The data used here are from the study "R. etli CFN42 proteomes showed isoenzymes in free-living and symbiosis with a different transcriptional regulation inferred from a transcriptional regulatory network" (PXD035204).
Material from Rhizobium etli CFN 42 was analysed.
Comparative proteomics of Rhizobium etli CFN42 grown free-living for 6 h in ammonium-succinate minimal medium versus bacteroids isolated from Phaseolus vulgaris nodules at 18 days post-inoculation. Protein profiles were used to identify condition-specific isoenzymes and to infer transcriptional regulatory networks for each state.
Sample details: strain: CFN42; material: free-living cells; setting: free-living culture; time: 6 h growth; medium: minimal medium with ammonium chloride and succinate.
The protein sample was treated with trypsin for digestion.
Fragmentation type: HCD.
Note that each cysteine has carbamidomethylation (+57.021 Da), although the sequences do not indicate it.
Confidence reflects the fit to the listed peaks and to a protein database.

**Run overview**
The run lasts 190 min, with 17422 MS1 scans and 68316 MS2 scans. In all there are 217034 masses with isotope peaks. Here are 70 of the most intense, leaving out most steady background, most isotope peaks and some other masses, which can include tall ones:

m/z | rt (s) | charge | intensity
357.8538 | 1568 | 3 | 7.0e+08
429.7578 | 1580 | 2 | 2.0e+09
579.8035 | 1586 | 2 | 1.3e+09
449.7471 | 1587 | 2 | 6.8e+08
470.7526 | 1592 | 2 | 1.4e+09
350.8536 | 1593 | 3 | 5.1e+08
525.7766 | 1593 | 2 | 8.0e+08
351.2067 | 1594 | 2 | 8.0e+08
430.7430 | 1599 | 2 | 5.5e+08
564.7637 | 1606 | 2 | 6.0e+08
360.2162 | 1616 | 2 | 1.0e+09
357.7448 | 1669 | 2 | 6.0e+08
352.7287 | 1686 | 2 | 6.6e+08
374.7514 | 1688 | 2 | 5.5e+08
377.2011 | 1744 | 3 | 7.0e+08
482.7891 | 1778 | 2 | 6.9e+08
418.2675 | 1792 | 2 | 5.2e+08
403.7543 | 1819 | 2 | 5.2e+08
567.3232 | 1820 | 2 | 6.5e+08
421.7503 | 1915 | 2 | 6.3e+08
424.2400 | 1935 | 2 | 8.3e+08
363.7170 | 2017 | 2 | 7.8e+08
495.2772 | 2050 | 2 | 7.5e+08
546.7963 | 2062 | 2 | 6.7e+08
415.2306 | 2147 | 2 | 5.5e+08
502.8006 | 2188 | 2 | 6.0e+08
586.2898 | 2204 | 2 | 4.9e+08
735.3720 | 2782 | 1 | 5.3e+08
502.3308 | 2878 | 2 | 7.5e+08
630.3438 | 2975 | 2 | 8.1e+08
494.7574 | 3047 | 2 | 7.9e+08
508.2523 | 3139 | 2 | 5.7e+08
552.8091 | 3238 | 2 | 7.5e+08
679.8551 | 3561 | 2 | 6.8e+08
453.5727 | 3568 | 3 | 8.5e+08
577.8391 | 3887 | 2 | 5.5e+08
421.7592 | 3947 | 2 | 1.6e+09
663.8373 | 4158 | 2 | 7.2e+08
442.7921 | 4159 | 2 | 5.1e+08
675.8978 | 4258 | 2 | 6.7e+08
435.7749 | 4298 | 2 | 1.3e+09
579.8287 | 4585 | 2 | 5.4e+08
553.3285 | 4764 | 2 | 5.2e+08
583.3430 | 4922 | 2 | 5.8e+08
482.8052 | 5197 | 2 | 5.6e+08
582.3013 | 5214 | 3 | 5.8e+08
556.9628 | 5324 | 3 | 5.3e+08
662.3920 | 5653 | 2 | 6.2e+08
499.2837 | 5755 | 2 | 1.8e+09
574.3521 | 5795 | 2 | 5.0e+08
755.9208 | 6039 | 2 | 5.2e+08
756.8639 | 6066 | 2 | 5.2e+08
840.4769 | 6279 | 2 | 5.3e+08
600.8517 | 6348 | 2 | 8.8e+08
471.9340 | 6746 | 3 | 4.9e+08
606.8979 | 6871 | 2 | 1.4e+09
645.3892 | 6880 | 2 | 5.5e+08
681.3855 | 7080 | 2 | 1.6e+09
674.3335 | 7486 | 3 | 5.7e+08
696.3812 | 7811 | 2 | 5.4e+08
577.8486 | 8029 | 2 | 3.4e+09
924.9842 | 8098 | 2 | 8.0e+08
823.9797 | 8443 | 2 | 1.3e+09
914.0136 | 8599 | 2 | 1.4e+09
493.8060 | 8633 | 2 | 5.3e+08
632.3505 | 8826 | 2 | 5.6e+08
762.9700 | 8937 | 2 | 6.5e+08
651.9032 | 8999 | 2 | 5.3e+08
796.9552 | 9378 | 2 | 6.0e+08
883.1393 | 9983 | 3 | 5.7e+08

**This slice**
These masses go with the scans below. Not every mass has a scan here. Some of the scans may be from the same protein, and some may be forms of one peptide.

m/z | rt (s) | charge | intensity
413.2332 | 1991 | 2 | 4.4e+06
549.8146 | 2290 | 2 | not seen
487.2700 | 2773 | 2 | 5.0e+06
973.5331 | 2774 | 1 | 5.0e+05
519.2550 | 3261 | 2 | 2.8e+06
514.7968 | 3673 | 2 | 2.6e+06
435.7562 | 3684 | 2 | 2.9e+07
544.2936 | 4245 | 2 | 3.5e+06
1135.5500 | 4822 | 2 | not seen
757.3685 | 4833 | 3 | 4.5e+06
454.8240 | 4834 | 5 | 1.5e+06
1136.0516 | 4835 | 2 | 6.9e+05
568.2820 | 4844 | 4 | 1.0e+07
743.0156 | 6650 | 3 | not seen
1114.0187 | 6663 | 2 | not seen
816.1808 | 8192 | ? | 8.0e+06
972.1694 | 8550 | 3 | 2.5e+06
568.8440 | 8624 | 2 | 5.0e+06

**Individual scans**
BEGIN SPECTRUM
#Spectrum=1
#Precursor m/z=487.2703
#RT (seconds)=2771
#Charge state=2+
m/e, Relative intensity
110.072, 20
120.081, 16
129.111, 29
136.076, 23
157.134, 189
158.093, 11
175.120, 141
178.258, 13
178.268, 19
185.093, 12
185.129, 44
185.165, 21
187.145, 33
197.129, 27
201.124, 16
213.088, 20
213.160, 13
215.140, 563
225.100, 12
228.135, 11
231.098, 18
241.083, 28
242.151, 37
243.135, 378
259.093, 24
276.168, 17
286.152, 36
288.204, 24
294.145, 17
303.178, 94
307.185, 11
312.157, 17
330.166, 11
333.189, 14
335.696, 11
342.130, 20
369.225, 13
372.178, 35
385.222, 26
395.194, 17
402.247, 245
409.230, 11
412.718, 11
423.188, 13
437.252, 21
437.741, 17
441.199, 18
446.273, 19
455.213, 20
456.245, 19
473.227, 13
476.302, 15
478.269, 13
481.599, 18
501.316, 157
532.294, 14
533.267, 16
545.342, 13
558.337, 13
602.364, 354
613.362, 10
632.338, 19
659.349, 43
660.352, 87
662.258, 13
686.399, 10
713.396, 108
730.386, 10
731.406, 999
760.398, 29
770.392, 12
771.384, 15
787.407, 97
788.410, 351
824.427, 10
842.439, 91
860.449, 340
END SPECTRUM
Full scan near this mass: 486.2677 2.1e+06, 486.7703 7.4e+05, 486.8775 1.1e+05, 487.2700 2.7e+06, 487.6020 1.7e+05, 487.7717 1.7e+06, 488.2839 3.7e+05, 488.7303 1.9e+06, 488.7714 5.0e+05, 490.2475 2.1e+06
Fragment assignments:
| m/z | ion |
|---|---|
| 158.093 | y1-NH3 |
| 175.120 | y1 |
| 201.124 | int TV |
| 213.088 | int ET-H2O |
| 215.140 | a2 |
| 228.135 | int VQ |
| 231.098 | int ET |
| 241.083 | int EE-H2O |
| 243.135 | b2 |
| 259.093 | int EE |
| 286.152 | y2-NH3 |
| 303.178 | y2 |
| 312.157 | int ETV-H2O |
| 330.166 | int ETV |
| 372.178 | b3 |
| 385.222 | y3-NH3 |
| 402.247 | y3 |
| 455.213 | b4-H2O |
| 473.227 | b4 |
| 478.269 | precursor-H2O++ |
| 501.316 | y4 |
| 602.364 | y5 |
| 713.396 | y6-H2O |
| 731.406 | y6 |
| 842.439 | y7-H2O |
| 860.449 | y7 |
Proposed peptide: LEETVVQR
Confidence: 0.99
From: histidine kinase (RHE_CH01536, Q2K9Z7)
Probably co-isolated: AIGAGANEIR/2 at m/z 486.27, with b2 185.129, b3 242.151, y2 288.204, y6 659.349, y7 730.386, y8 787.407

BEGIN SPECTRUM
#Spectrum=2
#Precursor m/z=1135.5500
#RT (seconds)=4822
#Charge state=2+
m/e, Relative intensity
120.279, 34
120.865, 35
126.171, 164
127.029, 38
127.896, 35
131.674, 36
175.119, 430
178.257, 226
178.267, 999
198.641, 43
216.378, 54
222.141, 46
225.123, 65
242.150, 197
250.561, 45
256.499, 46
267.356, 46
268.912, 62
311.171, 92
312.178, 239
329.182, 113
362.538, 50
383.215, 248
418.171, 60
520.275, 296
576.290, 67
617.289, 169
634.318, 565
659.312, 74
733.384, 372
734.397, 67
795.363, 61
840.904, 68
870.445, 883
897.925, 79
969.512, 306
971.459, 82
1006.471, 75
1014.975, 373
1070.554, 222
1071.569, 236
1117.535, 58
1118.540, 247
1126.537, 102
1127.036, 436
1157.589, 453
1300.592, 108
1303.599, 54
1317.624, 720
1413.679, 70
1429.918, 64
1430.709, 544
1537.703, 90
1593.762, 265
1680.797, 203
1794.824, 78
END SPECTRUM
Fragment assignments:
| m/z | ion |
|---|---|
| 175.119 | y1 |
| 225.123 | b2-NH3 |
| 242.150 | b2 |
| 311.171 | b3-H2O |
| 312.178 | y2 |
| 329.182 | b3 |
| 383.215 | y3 |
| 520.275 | y4 |
| 617.289 | y5-NH3 |
| 634.318 | y5 |
| 659.312 | y11++ |
| 733.384 | y6 |
| 840.904 | y14++ |
| 870.445 | y7 |
| 897.925 | y15++ |
| 969.512 | y8 |
| 971.459 | y16++ |
| 1006.471 | y17-NH3++ |
| 1014.975 | y17++ |
| 1070.554 | y9 |
| 1126.537 | precursor-H2O++ |
| 1127.036 | precursor-NH3++ |
| 1157.589 | y10 |
| 1300.592 | y11-NH3 |
| 1317.624 | y11 |
| 1413.679 | y12-NH3 |
| 1430.709 | y12 |
| 1537.703 | b13 |
| 1593.762 | y13 |
| 1680.797 | y14 |
| 1794.824 | y15 |
Proposed peptide: LQSFNSYLCSTVHVNHAHR
Confidence: 0.99
From: Glutathione S-transferase protein (gstch6, Q2KB32)

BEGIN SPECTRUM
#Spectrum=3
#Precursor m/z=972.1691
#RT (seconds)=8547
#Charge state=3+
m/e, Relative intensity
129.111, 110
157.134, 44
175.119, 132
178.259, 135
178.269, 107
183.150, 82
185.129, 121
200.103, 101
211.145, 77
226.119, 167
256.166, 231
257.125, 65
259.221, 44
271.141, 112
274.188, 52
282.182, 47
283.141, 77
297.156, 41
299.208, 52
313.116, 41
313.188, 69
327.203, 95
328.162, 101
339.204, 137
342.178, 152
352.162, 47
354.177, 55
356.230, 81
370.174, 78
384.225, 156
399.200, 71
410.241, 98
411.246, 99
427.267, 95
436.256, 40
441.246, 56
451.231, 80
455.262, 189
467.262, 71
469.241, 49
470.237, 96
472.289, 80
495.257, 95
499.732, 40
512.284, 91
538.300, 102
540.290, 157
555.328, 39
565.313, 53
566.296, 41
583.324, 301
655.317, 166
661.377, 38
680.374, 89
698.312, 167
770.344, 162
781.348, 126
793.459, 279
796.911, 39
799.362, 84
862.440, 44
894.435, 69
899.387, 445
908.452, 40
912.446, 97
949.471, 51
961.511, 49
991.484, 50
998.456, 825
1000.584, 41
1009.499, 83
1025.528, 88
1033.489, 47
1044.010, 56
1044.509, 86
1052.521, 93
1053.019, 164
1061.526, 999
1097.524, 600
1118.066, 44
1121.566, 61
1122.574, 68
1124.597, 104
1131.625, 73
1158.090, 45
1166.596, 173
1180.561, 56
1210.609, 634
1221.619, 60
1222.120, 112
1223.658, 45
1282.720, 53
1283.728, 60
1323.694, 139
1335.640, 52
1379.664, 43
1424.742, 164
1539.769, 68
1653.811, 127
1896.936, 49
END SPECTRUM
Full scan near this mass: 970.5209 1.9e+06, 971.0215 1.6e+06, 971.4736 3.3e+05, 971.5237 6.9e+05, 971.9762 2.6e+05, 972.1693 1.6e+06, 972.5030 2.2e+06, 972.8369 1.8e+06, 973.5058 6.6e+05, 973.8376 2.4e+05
Fragment assignments:
| m/z | ion |
|---|---|
| 157.134 | a2 |
| 175.119 | y1 |
| 183.150 | int PI-CO |
| 185.129 | b2 |
| 200.103 | int AQ |
| 211.145 | int PI |
| 226.119 | int QP |
| 256.166 | b3 |
| 257.125 | int GAQ |
| 271.141 | int AAAG |
| 274.188 | y2 |
| 283.141 | int PQG |
| 297.156 | int AQP |
| 299.208 | a4 |
| 327.203 | b4 |
| 328.162 | y5++ |
| 339.204 | int QPI |
| 354.177 | int GAQP |
| 356.230 | a5 |
| 370.174 | int PQGS |
| 384.225 | b5 |
| 410.241 | int AQPI |
| 411.246 | y3 |
| 427.267 | a6 |
| 436.256 | int QPIP |
| 455.262 | b6 |
| 469.241 | int PQGSV |
| 499.732 | y8++ |
| 540.290 | y4 |
| 555.328 | a7 |
| 565.313 | b7-H2O |
| 566.296 | b7-NH3 |
| 583.324 | b7 |
| 655.317 | y5 |
| 680.374 | b8 |
| 770.344 | y6 |
| 793.459 | b9 |
| 899.387 | y7 |
| 998.456 | y8 |
| 1052.521 | y19-H2O++ |
| 1053.019 | y19-NH3++ |
| 1061.526 | y19++ |
| 1097.524 | y9 |
| 1118.066 | y20++ |
| 1158.090 | y21-NH3++ |
| 1166.596 | y21++ |
| 1210.609 | y10 |
| 1221.619 | y22-H2O++ |
| 1222.120 | y22-NH3++ |
| 1323.694 | y11 |
| 1424.742 | y12 |
| 1539.769 | y13 |
| 1653.811 | y14 |
| 1896.936 | y17 |
Proposed peptide: LAAAGAQPIPQGSVNDTILVVEDDEHVR
Confidence: 0.50
Competing matches: LAAAGAQPLPQGSVNDTILVVEDDEHVR [0.50]
These differ only by I and L, which have the same mass.
From: histidine kinase (RHE_CH01536, Q2K9Z7)

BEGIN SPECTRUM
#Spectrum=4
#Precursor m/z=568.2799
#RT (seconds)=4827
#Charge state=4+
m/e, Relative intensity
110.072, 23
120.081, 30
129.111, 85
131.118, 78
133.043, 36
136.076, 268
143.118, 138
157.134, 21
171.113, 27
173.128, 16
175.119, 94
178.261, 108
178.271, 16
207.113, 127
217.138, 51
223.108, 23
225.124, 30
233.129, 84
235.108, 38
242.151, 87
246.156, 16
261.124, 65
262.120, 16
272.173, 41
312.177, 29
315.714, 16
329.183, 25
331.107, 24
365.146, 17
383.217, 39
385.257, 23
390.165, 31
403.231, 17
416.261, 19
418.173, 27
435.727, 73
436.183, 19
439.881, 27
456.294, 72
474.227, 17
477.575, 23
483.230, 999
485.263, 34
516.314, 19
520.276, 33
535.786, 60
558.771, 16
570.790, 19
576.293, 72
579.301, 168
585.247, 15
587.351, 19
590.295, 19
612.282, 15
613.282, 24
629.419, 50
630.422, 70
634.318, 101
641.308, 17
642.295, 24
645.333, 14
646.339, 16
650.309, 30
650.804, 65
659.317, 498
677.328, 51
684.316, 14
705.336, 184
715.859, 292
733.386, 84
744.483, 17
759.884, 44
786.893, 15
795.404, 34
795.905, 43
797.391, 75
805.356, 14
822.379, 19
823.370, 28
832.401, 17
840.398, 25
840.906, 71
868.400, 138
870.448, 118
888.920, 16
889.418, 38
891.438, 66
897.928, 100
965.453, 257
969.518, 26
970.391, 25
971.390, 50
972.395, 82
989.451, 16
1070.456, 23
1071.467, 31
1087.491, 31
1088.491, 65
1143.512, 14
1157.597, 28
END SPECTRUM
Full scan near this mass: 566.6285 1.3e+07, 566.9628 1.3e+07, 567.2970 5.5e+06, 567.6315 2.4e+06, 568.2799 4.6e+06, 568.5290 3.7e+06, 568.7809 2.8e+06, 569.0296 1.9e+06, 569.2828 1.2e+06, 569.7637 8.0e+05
The same neutral mass as scan 2, at another charge and at about the same time. Recurring here: that scan's y5, y6, y7, y8, y10, y11++, y14++ and y15++.
Fragment assignments:
| m/z | ion |
|---|---|
| 110.072 | immonium H |
| 120.081 | immonium F |
| 133.043 | immonium C(cam) |
| 136.076 | immonium Y |
| 175.119 | y1 |
| 207.113 | int SF-CO |
| 225.124 | b2-NH3 |
| 235.108 | int SF |
| 242.151 | b2 |
| 262.120 | int FN |
| 312.177 | y2 |
| 329.183 | b3 |
| 365.146 | int NSY |
| 383.217 | y3 |
| 435.727 | y7++ |
| 436.183 | int SFNS |
| 439.881 | y11+++ |
| 477.575 | y12+++ |
| 485.263 | y8++ |
| 520.276 | y4 |
| 535.786 | y9++ |
| 570.790 | y10-NH3++ |
| 579.301 | y10++ |
| 590.295 | b5 |
| 634.318 | y5 |
| 650.309 | y11-H2O++ |
| 650.804 | y11-NH3++ |
| 659.317 | y11++ |
| 677.328 | b6 |
| 715.859 | y12++ |
| 733.386 | y6 |
| 797.391 | y13++ |
| 822.379 | b7-H2O |
| 823.370 | b7-NH3 |
| 832.401 | y14-NH3++ |
| 840.398 | b7 |
| 840.906 | y14++ |
| 870.448 | y7 |
| 888.920 | y15-H2O++ |
| 889.418 | y15-NH3++ |
| 897.928 | y15++ |
| 969.518 | y8 |
| 1157.597 | y10 |
Proposed peptide: LQSFNSYLCSTVHVNHAHR
Confidence: 0.99
From: Glutathione S-transferase protein (gstch6, Q2KB32)

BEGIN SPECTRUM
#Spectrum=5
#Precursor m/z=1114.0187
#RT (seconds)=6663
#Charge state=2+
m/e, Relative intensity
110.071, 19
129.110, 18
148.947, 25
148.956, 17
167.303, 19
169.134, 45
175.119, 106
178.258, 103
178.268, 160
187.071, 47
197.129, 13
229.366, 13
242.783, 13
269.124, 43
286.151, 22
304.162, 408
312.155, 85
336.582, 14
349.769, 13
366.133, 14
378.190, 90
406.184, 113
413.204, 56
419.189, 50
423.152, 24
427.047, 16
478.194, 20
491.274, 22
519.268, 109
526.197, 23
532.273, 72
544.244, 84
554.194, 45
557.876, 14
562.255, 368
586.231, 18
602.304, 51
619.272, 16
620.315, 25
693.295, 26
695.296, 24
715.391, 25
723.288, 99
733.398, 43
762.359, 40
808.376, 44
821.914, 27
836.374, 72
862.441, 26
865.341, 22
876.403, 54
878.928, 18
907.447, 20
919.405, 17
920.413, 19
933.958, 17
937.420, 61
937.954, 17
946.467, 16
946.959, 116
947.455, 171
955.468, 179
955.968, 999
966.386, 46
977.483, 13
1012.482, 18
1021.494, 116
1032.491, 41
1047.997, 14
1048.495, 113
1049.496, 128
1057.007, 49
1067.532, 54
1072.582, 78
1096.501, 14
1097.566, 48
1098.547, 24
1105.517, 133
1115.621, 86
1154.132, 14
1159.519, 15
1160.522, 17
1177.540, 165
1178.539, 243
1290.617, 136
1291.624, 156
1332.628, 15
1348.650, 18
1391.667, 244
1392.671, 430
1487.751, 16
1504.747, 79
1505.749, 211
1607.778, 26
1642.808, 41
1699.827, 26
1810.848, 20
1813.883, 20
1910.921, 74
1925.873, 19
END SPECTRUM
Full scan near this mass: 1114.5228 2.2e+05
Fragment assignments:
| m/z | ion |
|---|---|
| 110.071 | immonium H |
| 175.119 | y1 |
| 187.071 | b2 |
| 269.124 | int PGGG |
| 286.151 | y2-H2O |
| 304.162 | y2 |
| 406.184 | int PGGGH |
| 419.189 | y3 |
| 519.268 | int PGGGHL |
| 532.273 | y4 |
| 586.231 | b7 |
| 695.296 | a8 |
| 723.288 | b8 |
| 762.359 | y6 |
| 808.376 | a9 |
| 836.374 | b9 |
| 876.403 | y7 |
| 919.405 | b10-H2O |
| 920.413 | b10-H2O M+1 |
| 937.420 | b10 |
| 946.467 | y18-H2O++ |
| 946.959 | y18-NH3++ |
| 947.455 | y18-NH3++ M+1 |
| 955.468 | y18++ |
| 1012.482 | y19-NH3++ |
| 1032.491 | b11-H2O |
| 1047.997 | y20-NH3++ |
| 1048.495 | y9 |
| 1049.496 | y9 M+1 |
| 1105.517 | precursor-NH3++ |
| 1159.519 | y10-H2O |
| 1160.522 | y10-H2O M+1 |
| 1177.540 | y10 |
| 1290.617 | y11 |
| 1291.624 | y11 M+1 |
| 1391.667 | y12 |
| 1504.747 | y13 |
Proposed peptide: DAMPGGGHLTIETANTELDER
Confidence: 0.99
From: histidine kinase (RHE_CH01536, Q2K9Z7)

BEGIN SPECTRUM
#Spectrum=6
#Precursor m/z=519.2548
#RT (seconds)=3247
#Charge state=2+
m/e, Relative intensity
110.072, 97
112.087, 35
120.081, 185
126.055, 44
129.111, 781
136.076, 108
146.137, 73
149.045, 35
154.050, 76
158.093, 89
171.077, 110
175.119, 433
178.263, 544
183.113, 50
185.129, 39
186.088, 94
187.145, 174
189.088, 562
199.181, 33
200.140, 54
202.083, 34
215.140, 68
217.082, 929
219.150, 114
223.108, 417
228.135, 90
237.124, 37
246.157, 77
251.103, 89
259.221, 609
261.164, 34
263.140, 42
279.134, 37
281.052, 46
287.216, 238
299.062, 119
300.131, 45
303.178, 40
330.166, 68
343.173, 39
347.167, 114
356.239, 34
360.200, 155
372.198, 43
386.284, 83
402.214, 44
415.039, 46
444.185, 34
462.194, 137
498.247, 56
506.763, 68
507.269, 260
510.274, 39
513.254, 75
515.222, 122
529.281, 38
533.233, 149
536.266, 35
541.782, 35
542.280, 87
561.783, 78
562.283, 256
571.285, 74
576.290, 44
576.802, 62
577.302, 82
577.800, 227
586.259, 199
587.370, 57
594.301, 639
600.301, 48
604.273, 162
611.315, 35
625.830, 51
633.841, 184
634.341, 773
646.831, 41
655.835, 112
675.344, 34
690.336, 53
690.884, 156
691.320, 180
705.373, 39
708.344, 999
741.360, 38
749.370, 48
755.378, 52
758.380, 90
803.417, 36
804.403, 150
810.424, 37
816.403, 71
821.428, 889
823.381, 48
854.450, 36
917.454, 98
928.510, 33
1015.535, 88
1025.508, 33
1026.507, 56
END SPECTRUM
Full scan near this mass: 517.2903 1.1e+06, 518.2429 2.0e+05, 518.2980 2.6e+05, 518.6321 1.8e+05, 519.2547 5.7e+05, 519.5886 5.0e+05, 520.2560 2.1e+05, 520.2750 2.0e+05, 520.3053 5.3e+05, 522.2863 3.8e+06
Fragment assignments:
| m/z | ion |
|---|---|
| 112.087 | immonium R-NH3 |
| 120.081 | immonium F |
| 158.093 | y1-NH3 |
| 175.119 | y1 |
| 189.088 | a2 |
| 217.082 | b2 |
| 246.157 | y2 |
| 330.166 | b3 |
| 343.173 | y3-NH3 |
| 360.200 | y3 |
| 402.214 | y7-H2O++ |
| 507.269 | y4 |
| 576.290 | y5-H2O |
| 594.301 | y5 |
| 690.336 | y6-H2O |
| 691.320 | y6-NH3 |
| 708.344 | y6 |
| 803.417 | y7-H2O |
| 804.403 | y7-NH3 |
| 821.428 | y7 |
Proposed peptide: SELNSFNAR
Confidence: 0.99
From: histidine kinase (RHE_CH01536, Q2K9Z7)

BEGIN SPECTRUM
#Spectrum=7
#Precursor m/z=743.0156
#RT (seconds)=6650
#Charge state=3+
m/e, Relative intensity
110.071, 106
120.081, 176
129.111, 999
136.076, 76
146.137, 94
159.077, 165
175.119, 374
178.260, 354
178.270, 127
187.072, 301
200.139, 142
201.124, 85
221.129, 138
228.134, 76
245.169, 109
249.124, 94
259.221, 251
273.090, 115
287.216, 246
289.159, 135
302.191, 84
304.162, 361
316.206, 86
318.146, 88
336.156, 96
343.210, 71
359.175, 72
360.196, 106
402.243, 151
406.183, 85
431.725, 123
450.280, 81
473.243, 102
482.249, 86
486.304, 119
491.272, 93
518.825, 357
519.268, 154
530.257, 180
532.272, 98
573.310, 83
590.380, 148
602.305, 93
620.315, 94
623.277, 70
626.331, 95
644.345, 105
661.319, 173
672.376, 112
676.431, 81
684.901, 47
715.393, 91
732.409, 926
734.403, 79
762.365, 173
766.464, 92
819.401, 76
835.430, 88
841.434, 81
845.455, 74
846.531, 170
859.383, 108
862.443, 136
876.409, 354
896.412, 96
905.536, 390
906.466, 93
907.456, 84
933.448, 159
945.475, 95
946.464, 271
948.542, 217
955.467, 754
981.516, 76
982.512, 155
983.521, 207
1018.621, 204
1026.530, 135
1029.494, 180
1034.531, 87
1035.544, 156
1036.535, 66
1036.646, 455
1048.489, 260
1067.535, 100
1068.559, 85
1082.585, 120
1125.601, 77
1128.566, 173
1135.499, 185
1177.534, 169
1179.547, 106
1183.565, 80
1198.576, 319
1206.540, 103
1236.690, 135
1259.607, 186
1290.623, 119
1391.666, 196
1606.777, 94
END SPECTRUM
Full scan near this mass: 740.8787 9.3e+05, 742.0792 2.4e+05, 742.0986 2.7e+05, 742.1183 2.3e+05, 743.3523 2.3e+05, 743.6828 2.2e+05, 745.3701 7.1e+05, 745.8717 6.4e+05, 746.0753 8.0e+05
The same neutral mass as scan 5, at another charge and at about the same time. The peaks in common include that scan's y4, y6, y7, y9, y10, y11, y12 and y18++.
Fragment assignments:
| m/z | ion |
|---|---|
| 110.071 | immonium H |
| 159.077 | a2 |
| 175.119 | y1 |
| 187.072 | b2 |
| 304.162 | y2 |
| 406.183 | int PGGGH |
| 519.268 | int PGGGHL |
| 532.272 | y4 |
| 661.319 | y5 |
| 762.365 | y6 |
| 859.383 | y7-NH3 |
| 876.409 | y7 |
| 896.412 | b18-NH3++ |
| 946.464 | y18-H2O++ |
| 955.467 | y18++ |
| 1048.489 | y9 |
| 1177.534 | y10 |
| 1179.547 | b12 |
| 1290.623 | y11 |
| 1391.666 | y12 |
Proposed peptide: DAMPGGGHLTIETANTELDER
Confidence: 0.99
From: histidine kinase (RHE_CH01536, Q2K9Z7)

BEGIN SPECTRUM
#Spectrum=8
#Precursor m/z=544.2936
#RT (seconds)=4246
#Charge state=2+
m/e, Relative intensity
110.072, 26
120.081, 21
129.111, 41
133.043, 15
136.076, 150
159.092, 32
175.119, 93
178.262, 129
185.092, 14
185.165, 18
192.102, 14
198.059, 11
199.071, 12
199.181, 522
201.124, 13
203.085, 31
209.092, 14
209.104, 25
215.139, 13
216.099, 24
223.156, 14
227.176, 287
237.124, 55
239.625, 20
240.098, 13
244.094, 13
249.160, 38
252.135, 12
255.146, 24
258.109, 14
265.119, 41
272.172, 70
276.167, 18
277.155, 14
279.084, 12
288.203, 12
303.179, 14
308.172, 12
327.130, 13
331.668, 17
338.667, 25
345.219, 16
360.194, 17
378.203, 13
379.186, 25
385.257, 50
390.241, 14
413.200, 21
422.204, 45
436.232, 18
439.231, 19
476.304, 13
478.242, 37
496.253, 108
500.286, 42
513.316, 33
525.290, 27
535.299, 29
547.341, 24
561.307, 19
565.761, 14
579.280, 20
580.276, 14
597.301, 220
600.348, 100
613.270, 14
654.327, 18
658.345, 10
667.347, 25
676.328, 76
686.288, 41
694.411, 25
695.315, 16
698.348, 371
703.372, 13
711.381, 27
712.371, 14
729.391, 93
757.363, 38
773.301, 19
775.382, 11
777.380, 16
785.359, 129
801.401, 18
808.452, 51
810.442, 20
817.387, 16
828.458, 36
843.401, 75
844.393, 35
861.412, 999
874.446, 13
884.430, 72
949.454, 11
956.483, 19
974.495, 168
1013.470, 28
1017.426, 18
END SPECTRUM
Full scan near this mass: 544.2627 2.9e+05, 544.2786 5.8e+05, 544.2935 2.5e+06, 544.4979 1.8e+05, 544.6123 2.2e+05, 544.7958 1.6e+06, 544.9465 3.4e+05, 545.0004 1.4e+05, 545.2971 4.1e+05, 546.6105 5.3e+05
Fragment assignments:
| m/z | ion |
|---|---|
| 136.076 | immonium Y |
| 175.119 | y1 |
| 199.181 | a2 |
| 227.176 | b2 |
| 237.124 | int YT-CO |
| 239.625 | y4-H2O++ |
| 249.160 | int LY-CO |
| 265.119 | int YT |
| 276.167 | y2 |
| 277.155 | int LY |
| 360.194 | int LYT-H2O |
| 378.203 | int LYT |
| 390.241 | b3 |
| 422.204 | y3-NH3 |
| 439.231 | y3 |
| 478.242 | y4-H2O |
| 496.253 | y4 |
| 580.276 | y5-NH3 |
| 597.301 | y5 |
| 698.348 | y6 |
| 843.401 | y7-H2O |
| 844.393 | y7-NH3 |
| 861.412 | y7 |
| 956.483 | y8-H2O |
| 974.495 | y8 |
Proposed peptide: ILYTTGYTR
Confidence: 0.99
From: histidine kinase (RHE_CH01536, Q2K9Z7)
Probably co-isolated: EPAPDHGVVESQLPR/3 at m/z 544.28, with y2 272.172, y3 385.257, y4 513.316, y5 600.348, y6 729.391, y7 828.458

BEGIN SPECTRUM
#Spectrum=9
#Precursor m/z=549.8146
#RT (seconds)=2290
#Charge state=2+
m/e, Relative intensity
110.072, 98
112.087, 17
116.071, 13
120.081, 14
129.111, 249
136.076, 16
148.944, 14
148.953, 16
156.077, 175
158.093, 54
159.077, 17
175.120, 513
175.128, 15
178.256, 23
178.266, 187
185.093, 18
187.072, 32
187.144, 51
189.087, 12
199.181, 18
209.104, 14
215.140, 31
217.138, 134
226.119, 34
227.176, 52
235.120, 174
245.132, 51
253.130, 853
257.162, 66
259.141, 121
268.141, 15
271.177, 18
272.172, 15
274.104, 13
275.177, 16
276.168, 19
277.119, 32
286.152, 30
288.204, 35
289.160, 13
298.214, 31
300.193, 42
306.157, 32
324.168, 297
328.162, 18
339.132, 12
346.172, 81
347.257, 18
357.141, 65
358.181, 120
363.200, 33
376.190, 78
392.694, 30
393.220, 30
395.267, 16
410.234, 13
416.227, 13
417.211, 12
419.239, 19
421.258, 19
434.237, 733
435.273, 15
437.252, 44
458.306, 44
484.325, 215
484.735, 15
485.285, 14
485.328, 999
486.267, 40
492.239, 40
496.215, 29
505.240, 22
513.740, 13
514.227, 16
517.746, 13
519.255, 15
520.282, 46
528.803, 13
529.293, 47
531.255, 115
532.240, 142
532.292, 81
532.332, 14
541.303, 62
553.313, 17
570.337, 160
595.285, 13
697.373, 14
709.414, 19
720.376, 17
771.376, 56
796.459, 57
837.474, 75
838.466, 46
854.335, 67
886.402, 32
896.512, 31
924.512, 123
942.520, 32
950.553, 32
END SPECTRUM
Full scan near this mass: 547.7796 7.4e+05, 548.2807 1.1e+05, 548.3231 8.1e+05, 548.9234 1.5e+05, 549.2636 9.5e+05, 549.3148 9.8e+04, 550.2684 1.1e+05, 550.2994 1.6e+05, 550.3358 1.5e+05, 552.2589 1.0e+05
Fragment assignments:
| m/z | ion |
|---|---|
| 112.087 | immonium R-NH3 |
| 158.093 | y1-NH3 |
| 175.120 | y1 |
| 217.138 | a2 |
| 245.132 | b2 |
| 286.152 | y2-NH3 |
| 419.239 | y7-NH3++ |
| 529.293 | b4 |
| 541.303 | precursor-NH3++ |
| 553.313 | y5-NH3 |
| 570.337 | y5 |
| 709.414 | y6-NH3 |
| 796.459 | b7 |
| 837.474 | y7-NH3 |
| 896.512 | a8 |
| 924.512 | b8 |
| 950.553 | y8-NH3 |
Proposed peptide: MLQRPAVQR
Confidence: 0.95
From: Glutathione S-transferase protein (gstch6, Q2KB32)

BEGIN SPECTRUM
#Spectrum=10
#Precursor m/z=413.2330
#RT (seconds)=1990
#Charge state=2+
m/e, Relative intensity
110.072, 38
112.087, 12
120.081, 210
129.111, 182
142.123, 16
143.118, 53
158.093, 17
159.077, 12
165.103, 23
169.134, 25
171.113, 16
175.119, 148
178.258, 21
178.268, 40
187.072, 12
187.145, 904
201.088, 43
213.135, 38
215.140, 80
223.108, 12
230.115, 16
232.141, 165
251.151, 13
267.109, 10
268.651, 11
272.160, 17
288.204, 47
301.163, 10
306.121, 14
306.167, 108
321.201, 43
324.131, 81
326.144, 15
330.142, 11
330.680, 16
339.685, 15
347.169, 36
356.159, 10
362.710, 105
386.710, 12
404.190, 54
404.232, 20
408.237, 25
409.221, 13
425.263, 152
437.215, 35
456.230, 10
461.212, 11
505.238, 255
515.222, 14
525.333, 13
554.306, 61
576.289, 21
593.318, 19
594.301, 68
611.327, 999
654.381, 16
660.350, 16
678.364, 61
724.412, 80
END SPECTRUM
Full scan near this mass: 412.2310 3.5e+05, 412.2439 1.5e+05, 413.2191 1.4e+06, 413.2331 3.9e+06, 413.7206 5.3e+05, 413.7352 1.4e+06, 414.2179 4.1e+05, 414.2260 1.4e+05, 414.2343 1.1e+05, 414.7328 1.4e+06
Fragment assignments:
| m/z | ion |
|---|---|
| 110.072 | immonium H |
| 112.087 | immonium R-NH3 |
| 143.118 | int LG-CO |
| 158.093 | y1-NH3 |
| 159.077 | int GE-CO |
| 171.113 | int LG |
| 175.119 | y1 |
| 187.072 | int GE |
| 187.145 | a2 |
| 215.140 | b2 |
| 251.151 | int HI |
| 267.109 | int EH |
| 268.651 | y4-H2O++ |
| 272.160 | b3 |
| 288.204 | y2 |
| 306.121 | int GEH-H2O |
| 306.167 | y5++ |
| 324.131 | int GEH |
| 362.710 | y6++ |
| 404.232 | precursor-H2O++ |
| 408.237 | y3-NH3 |
| 425.263 | y3 |
| 437.215 | int LGEH |
| 554.306 | y4 |
| 593.318 | y5-H2O |
| 594.301 | y5-NH3 |
| 611.327 | y5 |
| 724.412 | y6 |
Proposed peptide: TLGEHIR
Confidence: 0.99
From: histidine kinase (RHE_CH01536, Q2K9Z7)

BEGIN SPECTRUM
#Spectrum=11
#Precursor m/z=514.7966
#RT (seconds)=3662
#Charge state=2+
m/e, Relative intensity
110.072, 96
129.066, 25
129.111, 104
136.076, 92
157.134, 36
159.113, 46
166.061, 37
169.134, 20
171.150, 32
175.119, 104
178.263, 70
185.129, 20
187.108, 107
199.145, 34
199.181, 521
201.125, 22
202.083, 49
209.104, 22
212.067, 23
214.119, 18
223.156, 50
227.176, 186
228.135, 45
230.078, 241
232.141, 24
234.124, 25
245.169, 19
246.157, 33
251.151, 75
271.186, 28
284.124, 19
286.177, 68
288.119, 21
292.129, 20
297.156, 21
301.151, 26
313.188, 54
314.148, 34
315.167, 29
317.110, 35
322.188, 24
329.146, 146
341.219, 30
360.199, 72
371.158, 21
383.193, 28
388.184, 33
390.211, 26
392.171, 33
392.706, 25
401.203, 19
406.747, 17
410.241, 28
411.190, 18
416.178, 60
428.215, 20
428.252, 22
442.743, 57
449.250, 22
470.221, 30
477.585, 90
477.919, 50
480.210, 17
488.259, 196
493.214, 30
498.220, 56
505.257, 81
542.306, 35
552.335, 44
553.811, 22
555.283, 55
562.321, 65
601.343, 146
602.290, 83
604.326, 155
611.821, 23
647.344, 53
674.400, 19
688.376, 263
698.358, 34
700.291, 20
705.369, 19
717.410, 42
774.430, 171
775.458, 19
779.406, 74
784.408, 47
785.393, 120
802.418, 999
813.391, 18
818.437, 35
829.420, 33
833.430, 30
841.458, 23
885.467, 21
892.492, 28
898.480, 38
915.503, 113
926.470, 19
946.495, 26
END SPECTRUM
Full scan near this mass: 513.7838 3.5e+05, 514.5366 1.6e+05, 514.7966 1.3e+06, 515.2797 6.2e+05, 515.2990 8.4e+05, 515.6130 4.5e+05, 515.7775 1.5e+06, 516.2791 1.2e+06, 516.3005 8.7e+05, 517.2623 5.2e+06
Fragment assignments:
| m/z | ion |
|---|---|
| 175.119 | y1 |
| 199.181 | a2 |
| 201.125 | int SL |
| 202.083 | int NS |
| 227.176 | b2 |
| 228.135 | int LN |
| 246.157 | y2 |
| 297.156 | int LNS-H2O |
| 314.148 | int QNA |
| 315.167 | int LNS |
| 341.219 | b3 |
| 360.199 | y3 |
| 392.706 | y7-H2O++ |
| 410.241 | b4-H2O |
| 428.252 | b4 |
| 449.250 | y8-H2O++ |
| 488.259 | y4 |
| 601.343 | y5 |
| 688.376 | y6 |
| 784.408 | y7-H2O |
| 785.393 | y7-NH3 |
| 802.418 | y7 |
| 898.480 | y8-NH3 |
| 915.503 | y8 |
Proposed peptide: LLNSLQNAR
Confidence: 0.99
From: histidine kinase (RHE_CH01536, Q2K9Z7)

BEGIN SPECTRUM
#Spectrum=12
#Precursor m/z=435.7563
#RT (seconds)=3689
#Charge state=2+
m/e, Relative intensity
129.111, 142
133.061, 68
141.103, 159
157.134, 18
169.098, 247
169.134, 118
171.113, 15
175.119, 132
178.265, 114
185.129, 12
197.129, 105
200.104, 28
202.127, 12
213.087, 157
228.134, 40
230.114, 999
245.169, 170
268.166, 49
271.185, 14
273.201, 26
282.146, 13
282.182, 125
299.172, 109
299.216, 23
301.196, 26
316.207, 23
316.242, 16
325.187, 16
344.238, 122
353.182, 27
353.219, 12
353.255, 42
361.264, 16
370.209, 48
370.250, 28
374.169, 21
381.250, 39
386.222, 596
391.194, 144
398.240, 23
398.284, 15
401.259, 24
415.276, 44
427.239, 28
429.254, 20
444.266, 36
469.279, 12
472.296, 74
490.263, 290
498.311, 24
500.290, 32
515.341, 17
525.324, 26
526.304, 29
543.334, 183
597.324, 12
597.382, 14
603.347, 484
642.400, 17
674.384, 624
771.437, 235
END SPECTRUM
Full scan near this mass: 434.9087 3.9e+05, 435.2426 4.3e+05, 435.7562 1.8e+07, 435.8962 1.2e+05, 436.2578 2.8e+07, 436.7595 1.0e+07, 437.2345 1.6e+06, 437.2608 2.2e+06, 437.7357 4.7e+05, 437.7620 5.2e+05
Fragment assignments:
| m/z | ion |
|---|---|
| 141.103 | int PA-CO |
| 157.134 | int AL-CO |
| 169.098 | int PA |
| 169.134 | a2 |
| 175.119 | y1 |
| 185.129 | int AL |
| 197.129 | b2 |
| 268.166 | b3 |
| 282.182 | int PAL |
| 353.255 | a4 |
| 374.169 | y3-NH3 |
| 381.250 | b4 |
| 386.222 | y7++ |
| 391.194 | y3 |
| 427.239 | precursor-NH3++ |
| 490.263 | y4 |
| 597.324 | int PALVTD |
| 603.347 | y5 |
| 674.384 | y6 |
| 771.437 | y7 |
Proposed peptide: VPALVTDR
Confidence: 0.99
From: Glutathione S-transferase protein (gstch6, Q2KB32)

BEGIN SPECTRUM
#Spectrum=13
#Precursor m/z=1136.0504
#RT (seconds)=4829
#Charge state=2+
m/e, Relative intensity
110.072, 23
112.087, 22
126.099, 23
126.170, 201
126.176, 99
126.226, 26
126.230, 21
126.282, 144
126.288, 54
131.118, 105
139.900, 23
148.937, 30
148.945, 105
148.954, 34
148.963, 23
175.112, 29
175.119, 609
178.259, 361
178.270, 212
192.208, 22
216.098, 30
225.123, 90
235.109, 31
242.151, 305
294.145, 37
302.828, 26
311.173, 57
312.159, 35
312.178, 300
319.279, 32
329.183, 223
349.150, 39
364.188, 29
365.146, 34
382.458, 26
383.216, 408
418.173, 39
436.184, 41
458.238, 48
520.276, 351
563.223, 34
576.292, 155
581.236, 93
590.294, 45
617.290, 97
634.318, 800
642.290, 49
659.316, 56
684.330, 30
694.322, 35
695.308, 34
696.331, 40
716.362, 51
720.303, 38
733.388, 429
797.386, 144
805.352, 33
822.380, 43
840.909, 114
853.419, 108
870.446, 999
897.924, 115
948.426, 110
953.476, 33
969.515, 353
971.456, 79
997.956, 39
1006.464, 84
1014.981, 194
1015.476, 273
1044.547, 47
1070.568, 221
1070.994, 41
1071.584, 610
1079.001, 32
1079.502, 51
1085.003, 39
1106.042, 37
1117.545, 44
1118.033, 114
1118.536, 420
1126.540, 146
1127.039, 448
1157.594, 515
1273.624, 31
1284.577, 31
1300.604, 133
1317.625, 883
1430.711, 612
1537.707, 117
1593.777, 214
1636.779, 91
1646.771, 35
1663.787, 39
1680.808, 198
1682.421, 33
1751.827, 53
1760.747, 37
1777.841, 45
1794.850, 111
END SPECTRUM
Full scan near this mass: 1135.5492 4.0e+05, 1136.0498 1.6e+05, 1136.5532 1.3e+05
Fragment assignments:
| m/z | ion |
|---|---|
| 110.072 | immonium H |
| 112.087 | immonium R-NH3 |
| 175.119 | y1 |
| 216.098 | int QS |
| 225.123 | b2-NH3 |
| 235.109 | int SF |
| 242.151 | b2 |
| 311.173 | b3-H2O |
| 312.159 | b3-NH3 |
| 312.178 | y2 |
| 329.183 | b3 |
| 349.150 | int SFN |
| 364.188 | int SYL |
| 365.146 | int NSY |
| 383.216 | y3 |
| 436.184 | int SFNS |
| 458.238 | b4-H2O |
| 520.276 | y4 |
| 590.294 | b5 |
| 617.290 | y5-NH3 |
| 634.318 | y5 |
| 659.316 | y11++ |
| 716.362 | y6-NH3 |
| 733.388 | y6 |
| 797.386 | y13++ |
| 822.380 | b7-H2O |
| 840.909 | y14++ |
| 853.419 | y7-NH3 |
| 870.446 | y7 |
| 897.924 | y15++ |
| 953.476 | b8 |
| 969.515 | y8 |
| 971.456 | y16++ |
| 1006.464 | y17-NH3++ |
| 1014.981 | y17++ |
| 1015.476 | y17++ M+1 |
| 1070.568 | y9 |
| 1079.001 | y18++ |
| 1079.502 | y18++ M+1 |
| 1126.540 | precursor-H2O++ |
| 1127.039 | precursor-NH3++ |
| 1157.594 | y10 |
| 1300.604 | y11-NH3 |
| 1317.625 | y11 |
| 1430.711 | y12 |
| 1537.707 | b13 |
| 1593.777 | y13 |
| 1636.779 | b14 |
| 1663.787 | y14-NH3 |
| 1680.808 | y14 |
| 1794.850 | y15 |
Proposed peptide: LQSFNSYLCSTVHVNHAHR as its M+1 isotope
Confidence: 0.99
From: Glutathione S-transferase protein (gstch6, Q2KB32)

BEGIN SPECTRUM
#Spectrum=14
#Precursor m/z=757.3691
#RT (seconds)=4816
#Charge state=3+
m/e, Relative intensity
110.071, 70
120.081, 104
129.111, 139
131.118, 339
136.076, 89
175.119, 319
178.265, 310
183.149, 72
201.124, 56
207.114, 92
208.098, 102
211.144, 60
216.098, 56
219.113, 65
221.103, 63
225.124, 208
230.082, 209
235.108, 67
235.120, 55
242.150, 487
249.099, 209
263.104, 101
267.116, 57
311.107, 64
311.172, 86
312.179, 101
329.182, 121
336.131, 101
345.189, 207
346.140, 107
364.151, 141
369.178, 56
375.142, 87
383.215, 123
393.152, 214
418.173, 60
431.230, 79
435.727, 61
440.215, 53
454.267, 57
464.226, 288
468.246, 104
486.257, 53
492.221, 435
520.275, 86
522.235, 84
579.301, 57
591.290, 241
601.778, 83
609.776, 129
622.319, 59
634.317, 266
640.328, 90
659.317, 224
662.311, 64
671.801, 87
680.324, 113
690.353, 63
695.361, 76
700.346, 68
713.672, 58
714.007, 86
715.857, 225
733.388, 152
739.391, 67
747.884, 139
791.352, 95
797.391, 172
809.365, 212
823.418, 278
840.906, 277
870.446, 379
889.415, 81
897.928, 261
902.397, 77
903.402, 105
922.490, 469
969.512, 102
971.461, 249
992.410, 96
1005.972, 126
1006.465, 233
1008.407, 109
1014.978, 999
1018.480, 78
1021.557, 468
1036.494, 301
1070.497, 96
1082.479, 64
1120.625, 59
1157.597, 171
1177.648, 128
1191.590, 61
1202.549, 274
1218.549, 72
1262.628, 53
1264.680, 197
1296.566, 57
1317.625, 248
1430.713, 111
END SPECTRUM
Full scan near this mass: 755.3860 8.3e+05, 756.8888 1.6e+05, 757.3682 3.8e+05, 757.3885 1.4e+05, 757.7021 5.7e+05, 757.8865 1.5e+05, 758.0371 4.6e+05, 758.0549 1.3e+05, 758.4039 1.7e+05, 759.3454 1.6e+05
Same neutral mass as scan 2, at another charge and at about the same time. Shared peaks include scan 2's y10, y11, y11++, y12, y14++, y15++, y16++ and y17++.
Fragment assignments:
| m/z | ion |
|---|---|
| 110.071 | immonium H |
| 120.081 | immonium F |
| 136.076 | immonium Y |
| 175.119 | y1 |
| 201.124 | int TV |
| 207.114 | int SF-CO |
| 216.098 | int QS |
| 225.124 | b2-NH3 |
| 235.108 | int SF |
| 242.150 | b2 |
| 311.172 | b3-H2O |
| 312.179 | y2 |
| 329.182 | b3 |
| 383.215 | y3 |
| 435.727 | y7++ |
| 520.275 | y4 |
| 579.301 | y10++ |
| 634.317 | y5 |
| 659.317 | y11++ |
| 715.857 | y12++ |
| 733.388 | y6 |
| 797.391 | y13++ |
| 840.906 | y14++ |
| 870.446 | y7 |
| 889.415 | y15-NH3++ |
| 897.928 | y15++ |
| 969.512 | y8 |
| 971.461 | y16++ |
| 1005.972 | y17-H2O++ |
| 1006.465 | y17-NH3++ |
| 1014.978 | y17++ |
| 1070.497 | y18-NH3++ |
| 1157.597 | y10 |
| 1317.625 | y11 |
| 1430.713 | y12 |
Proposed peptide: LQSFNSYLCSTVHVNHAHR
Confidence: 0.99
From: Glutathione S-transferase protein (gstch6, Q2KB32)
Probably co-isolated: FDTINLESTETSR/2 at m/z 756.86, with b2 263.104, b3 364.151, y6 680.324, y7 809.365, y9 1036.494

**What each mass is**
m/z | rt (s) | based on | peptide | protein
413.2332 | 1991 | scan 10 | TLGEHIR | histidine kinase (Q2K9Z7)
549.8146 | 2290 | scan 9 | MLQRPAVQR | gstch6
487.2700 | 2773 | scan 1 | LEETVVQR | histidine kinase (Q2K9Z7)
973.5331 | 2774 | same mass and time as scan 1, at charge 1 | LEETVVQR | histidine kinase (Q2K9Z7)
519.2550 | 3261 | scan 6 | SELNSFNAR | histidine kinase (Q2K9Z7)
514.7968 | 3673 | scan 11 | LLNSLQNAR | histidine kinase (Q2K9Z7)
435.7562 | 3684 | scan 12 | VPALVTDR | gstch6
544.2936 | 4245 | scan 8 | ILYTTGYTR | histidine kinase (Q2K9Z7)
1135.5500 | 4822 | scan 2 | LQSFNSYLCSTVHVNHAHR | gstch6
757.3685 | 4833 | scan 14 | LQSFNSYLCSTVHVNHAHR | gstch6
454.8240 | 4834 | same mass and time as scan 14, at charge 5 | LQSFNSYLCSTVHVNHAHR | gstch6
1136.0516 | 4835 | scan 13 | LQSFNSYLCSTVHVNHAHR as its M+1 isotope | gstch6
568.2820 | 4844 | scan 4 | LQSFNSYLCSTVHVNHAHR | gstch6
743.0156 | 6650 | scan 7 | DAMPGGGHLTIETANTELDER | histidine kinase (Q2K9Z7)
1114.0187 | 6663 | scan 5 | DAMPGGGHLTIETANTELDER | histidine kinase (Q2K9Z7)
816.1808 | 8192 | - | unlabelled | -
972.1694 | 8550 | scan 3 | LAAAGAQPIPQGSVNDTILVVEDDEHVR (I or L uncertain) | histidine kinase (Q2K9Z7)
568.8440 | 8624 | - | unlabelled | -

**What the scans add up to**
- Scans 1, 3, 5, 6, 7, 8, 10 and 11: 7 peptides of histidine kinase (RHE_CH01536, Q2K9Z7). These scans cover residues 125-141, 205-213, 256-262, 294-314, 406-433 and 496-504 of its 548 residues.
- Scans 2, 4, 9, 12, 13 and 14: 3 peptides of Glutathione S-transferase protein (gstch6, Q2KB32). These scans cover residues 52-59, 93-111 and 191-199 of its 206 residues.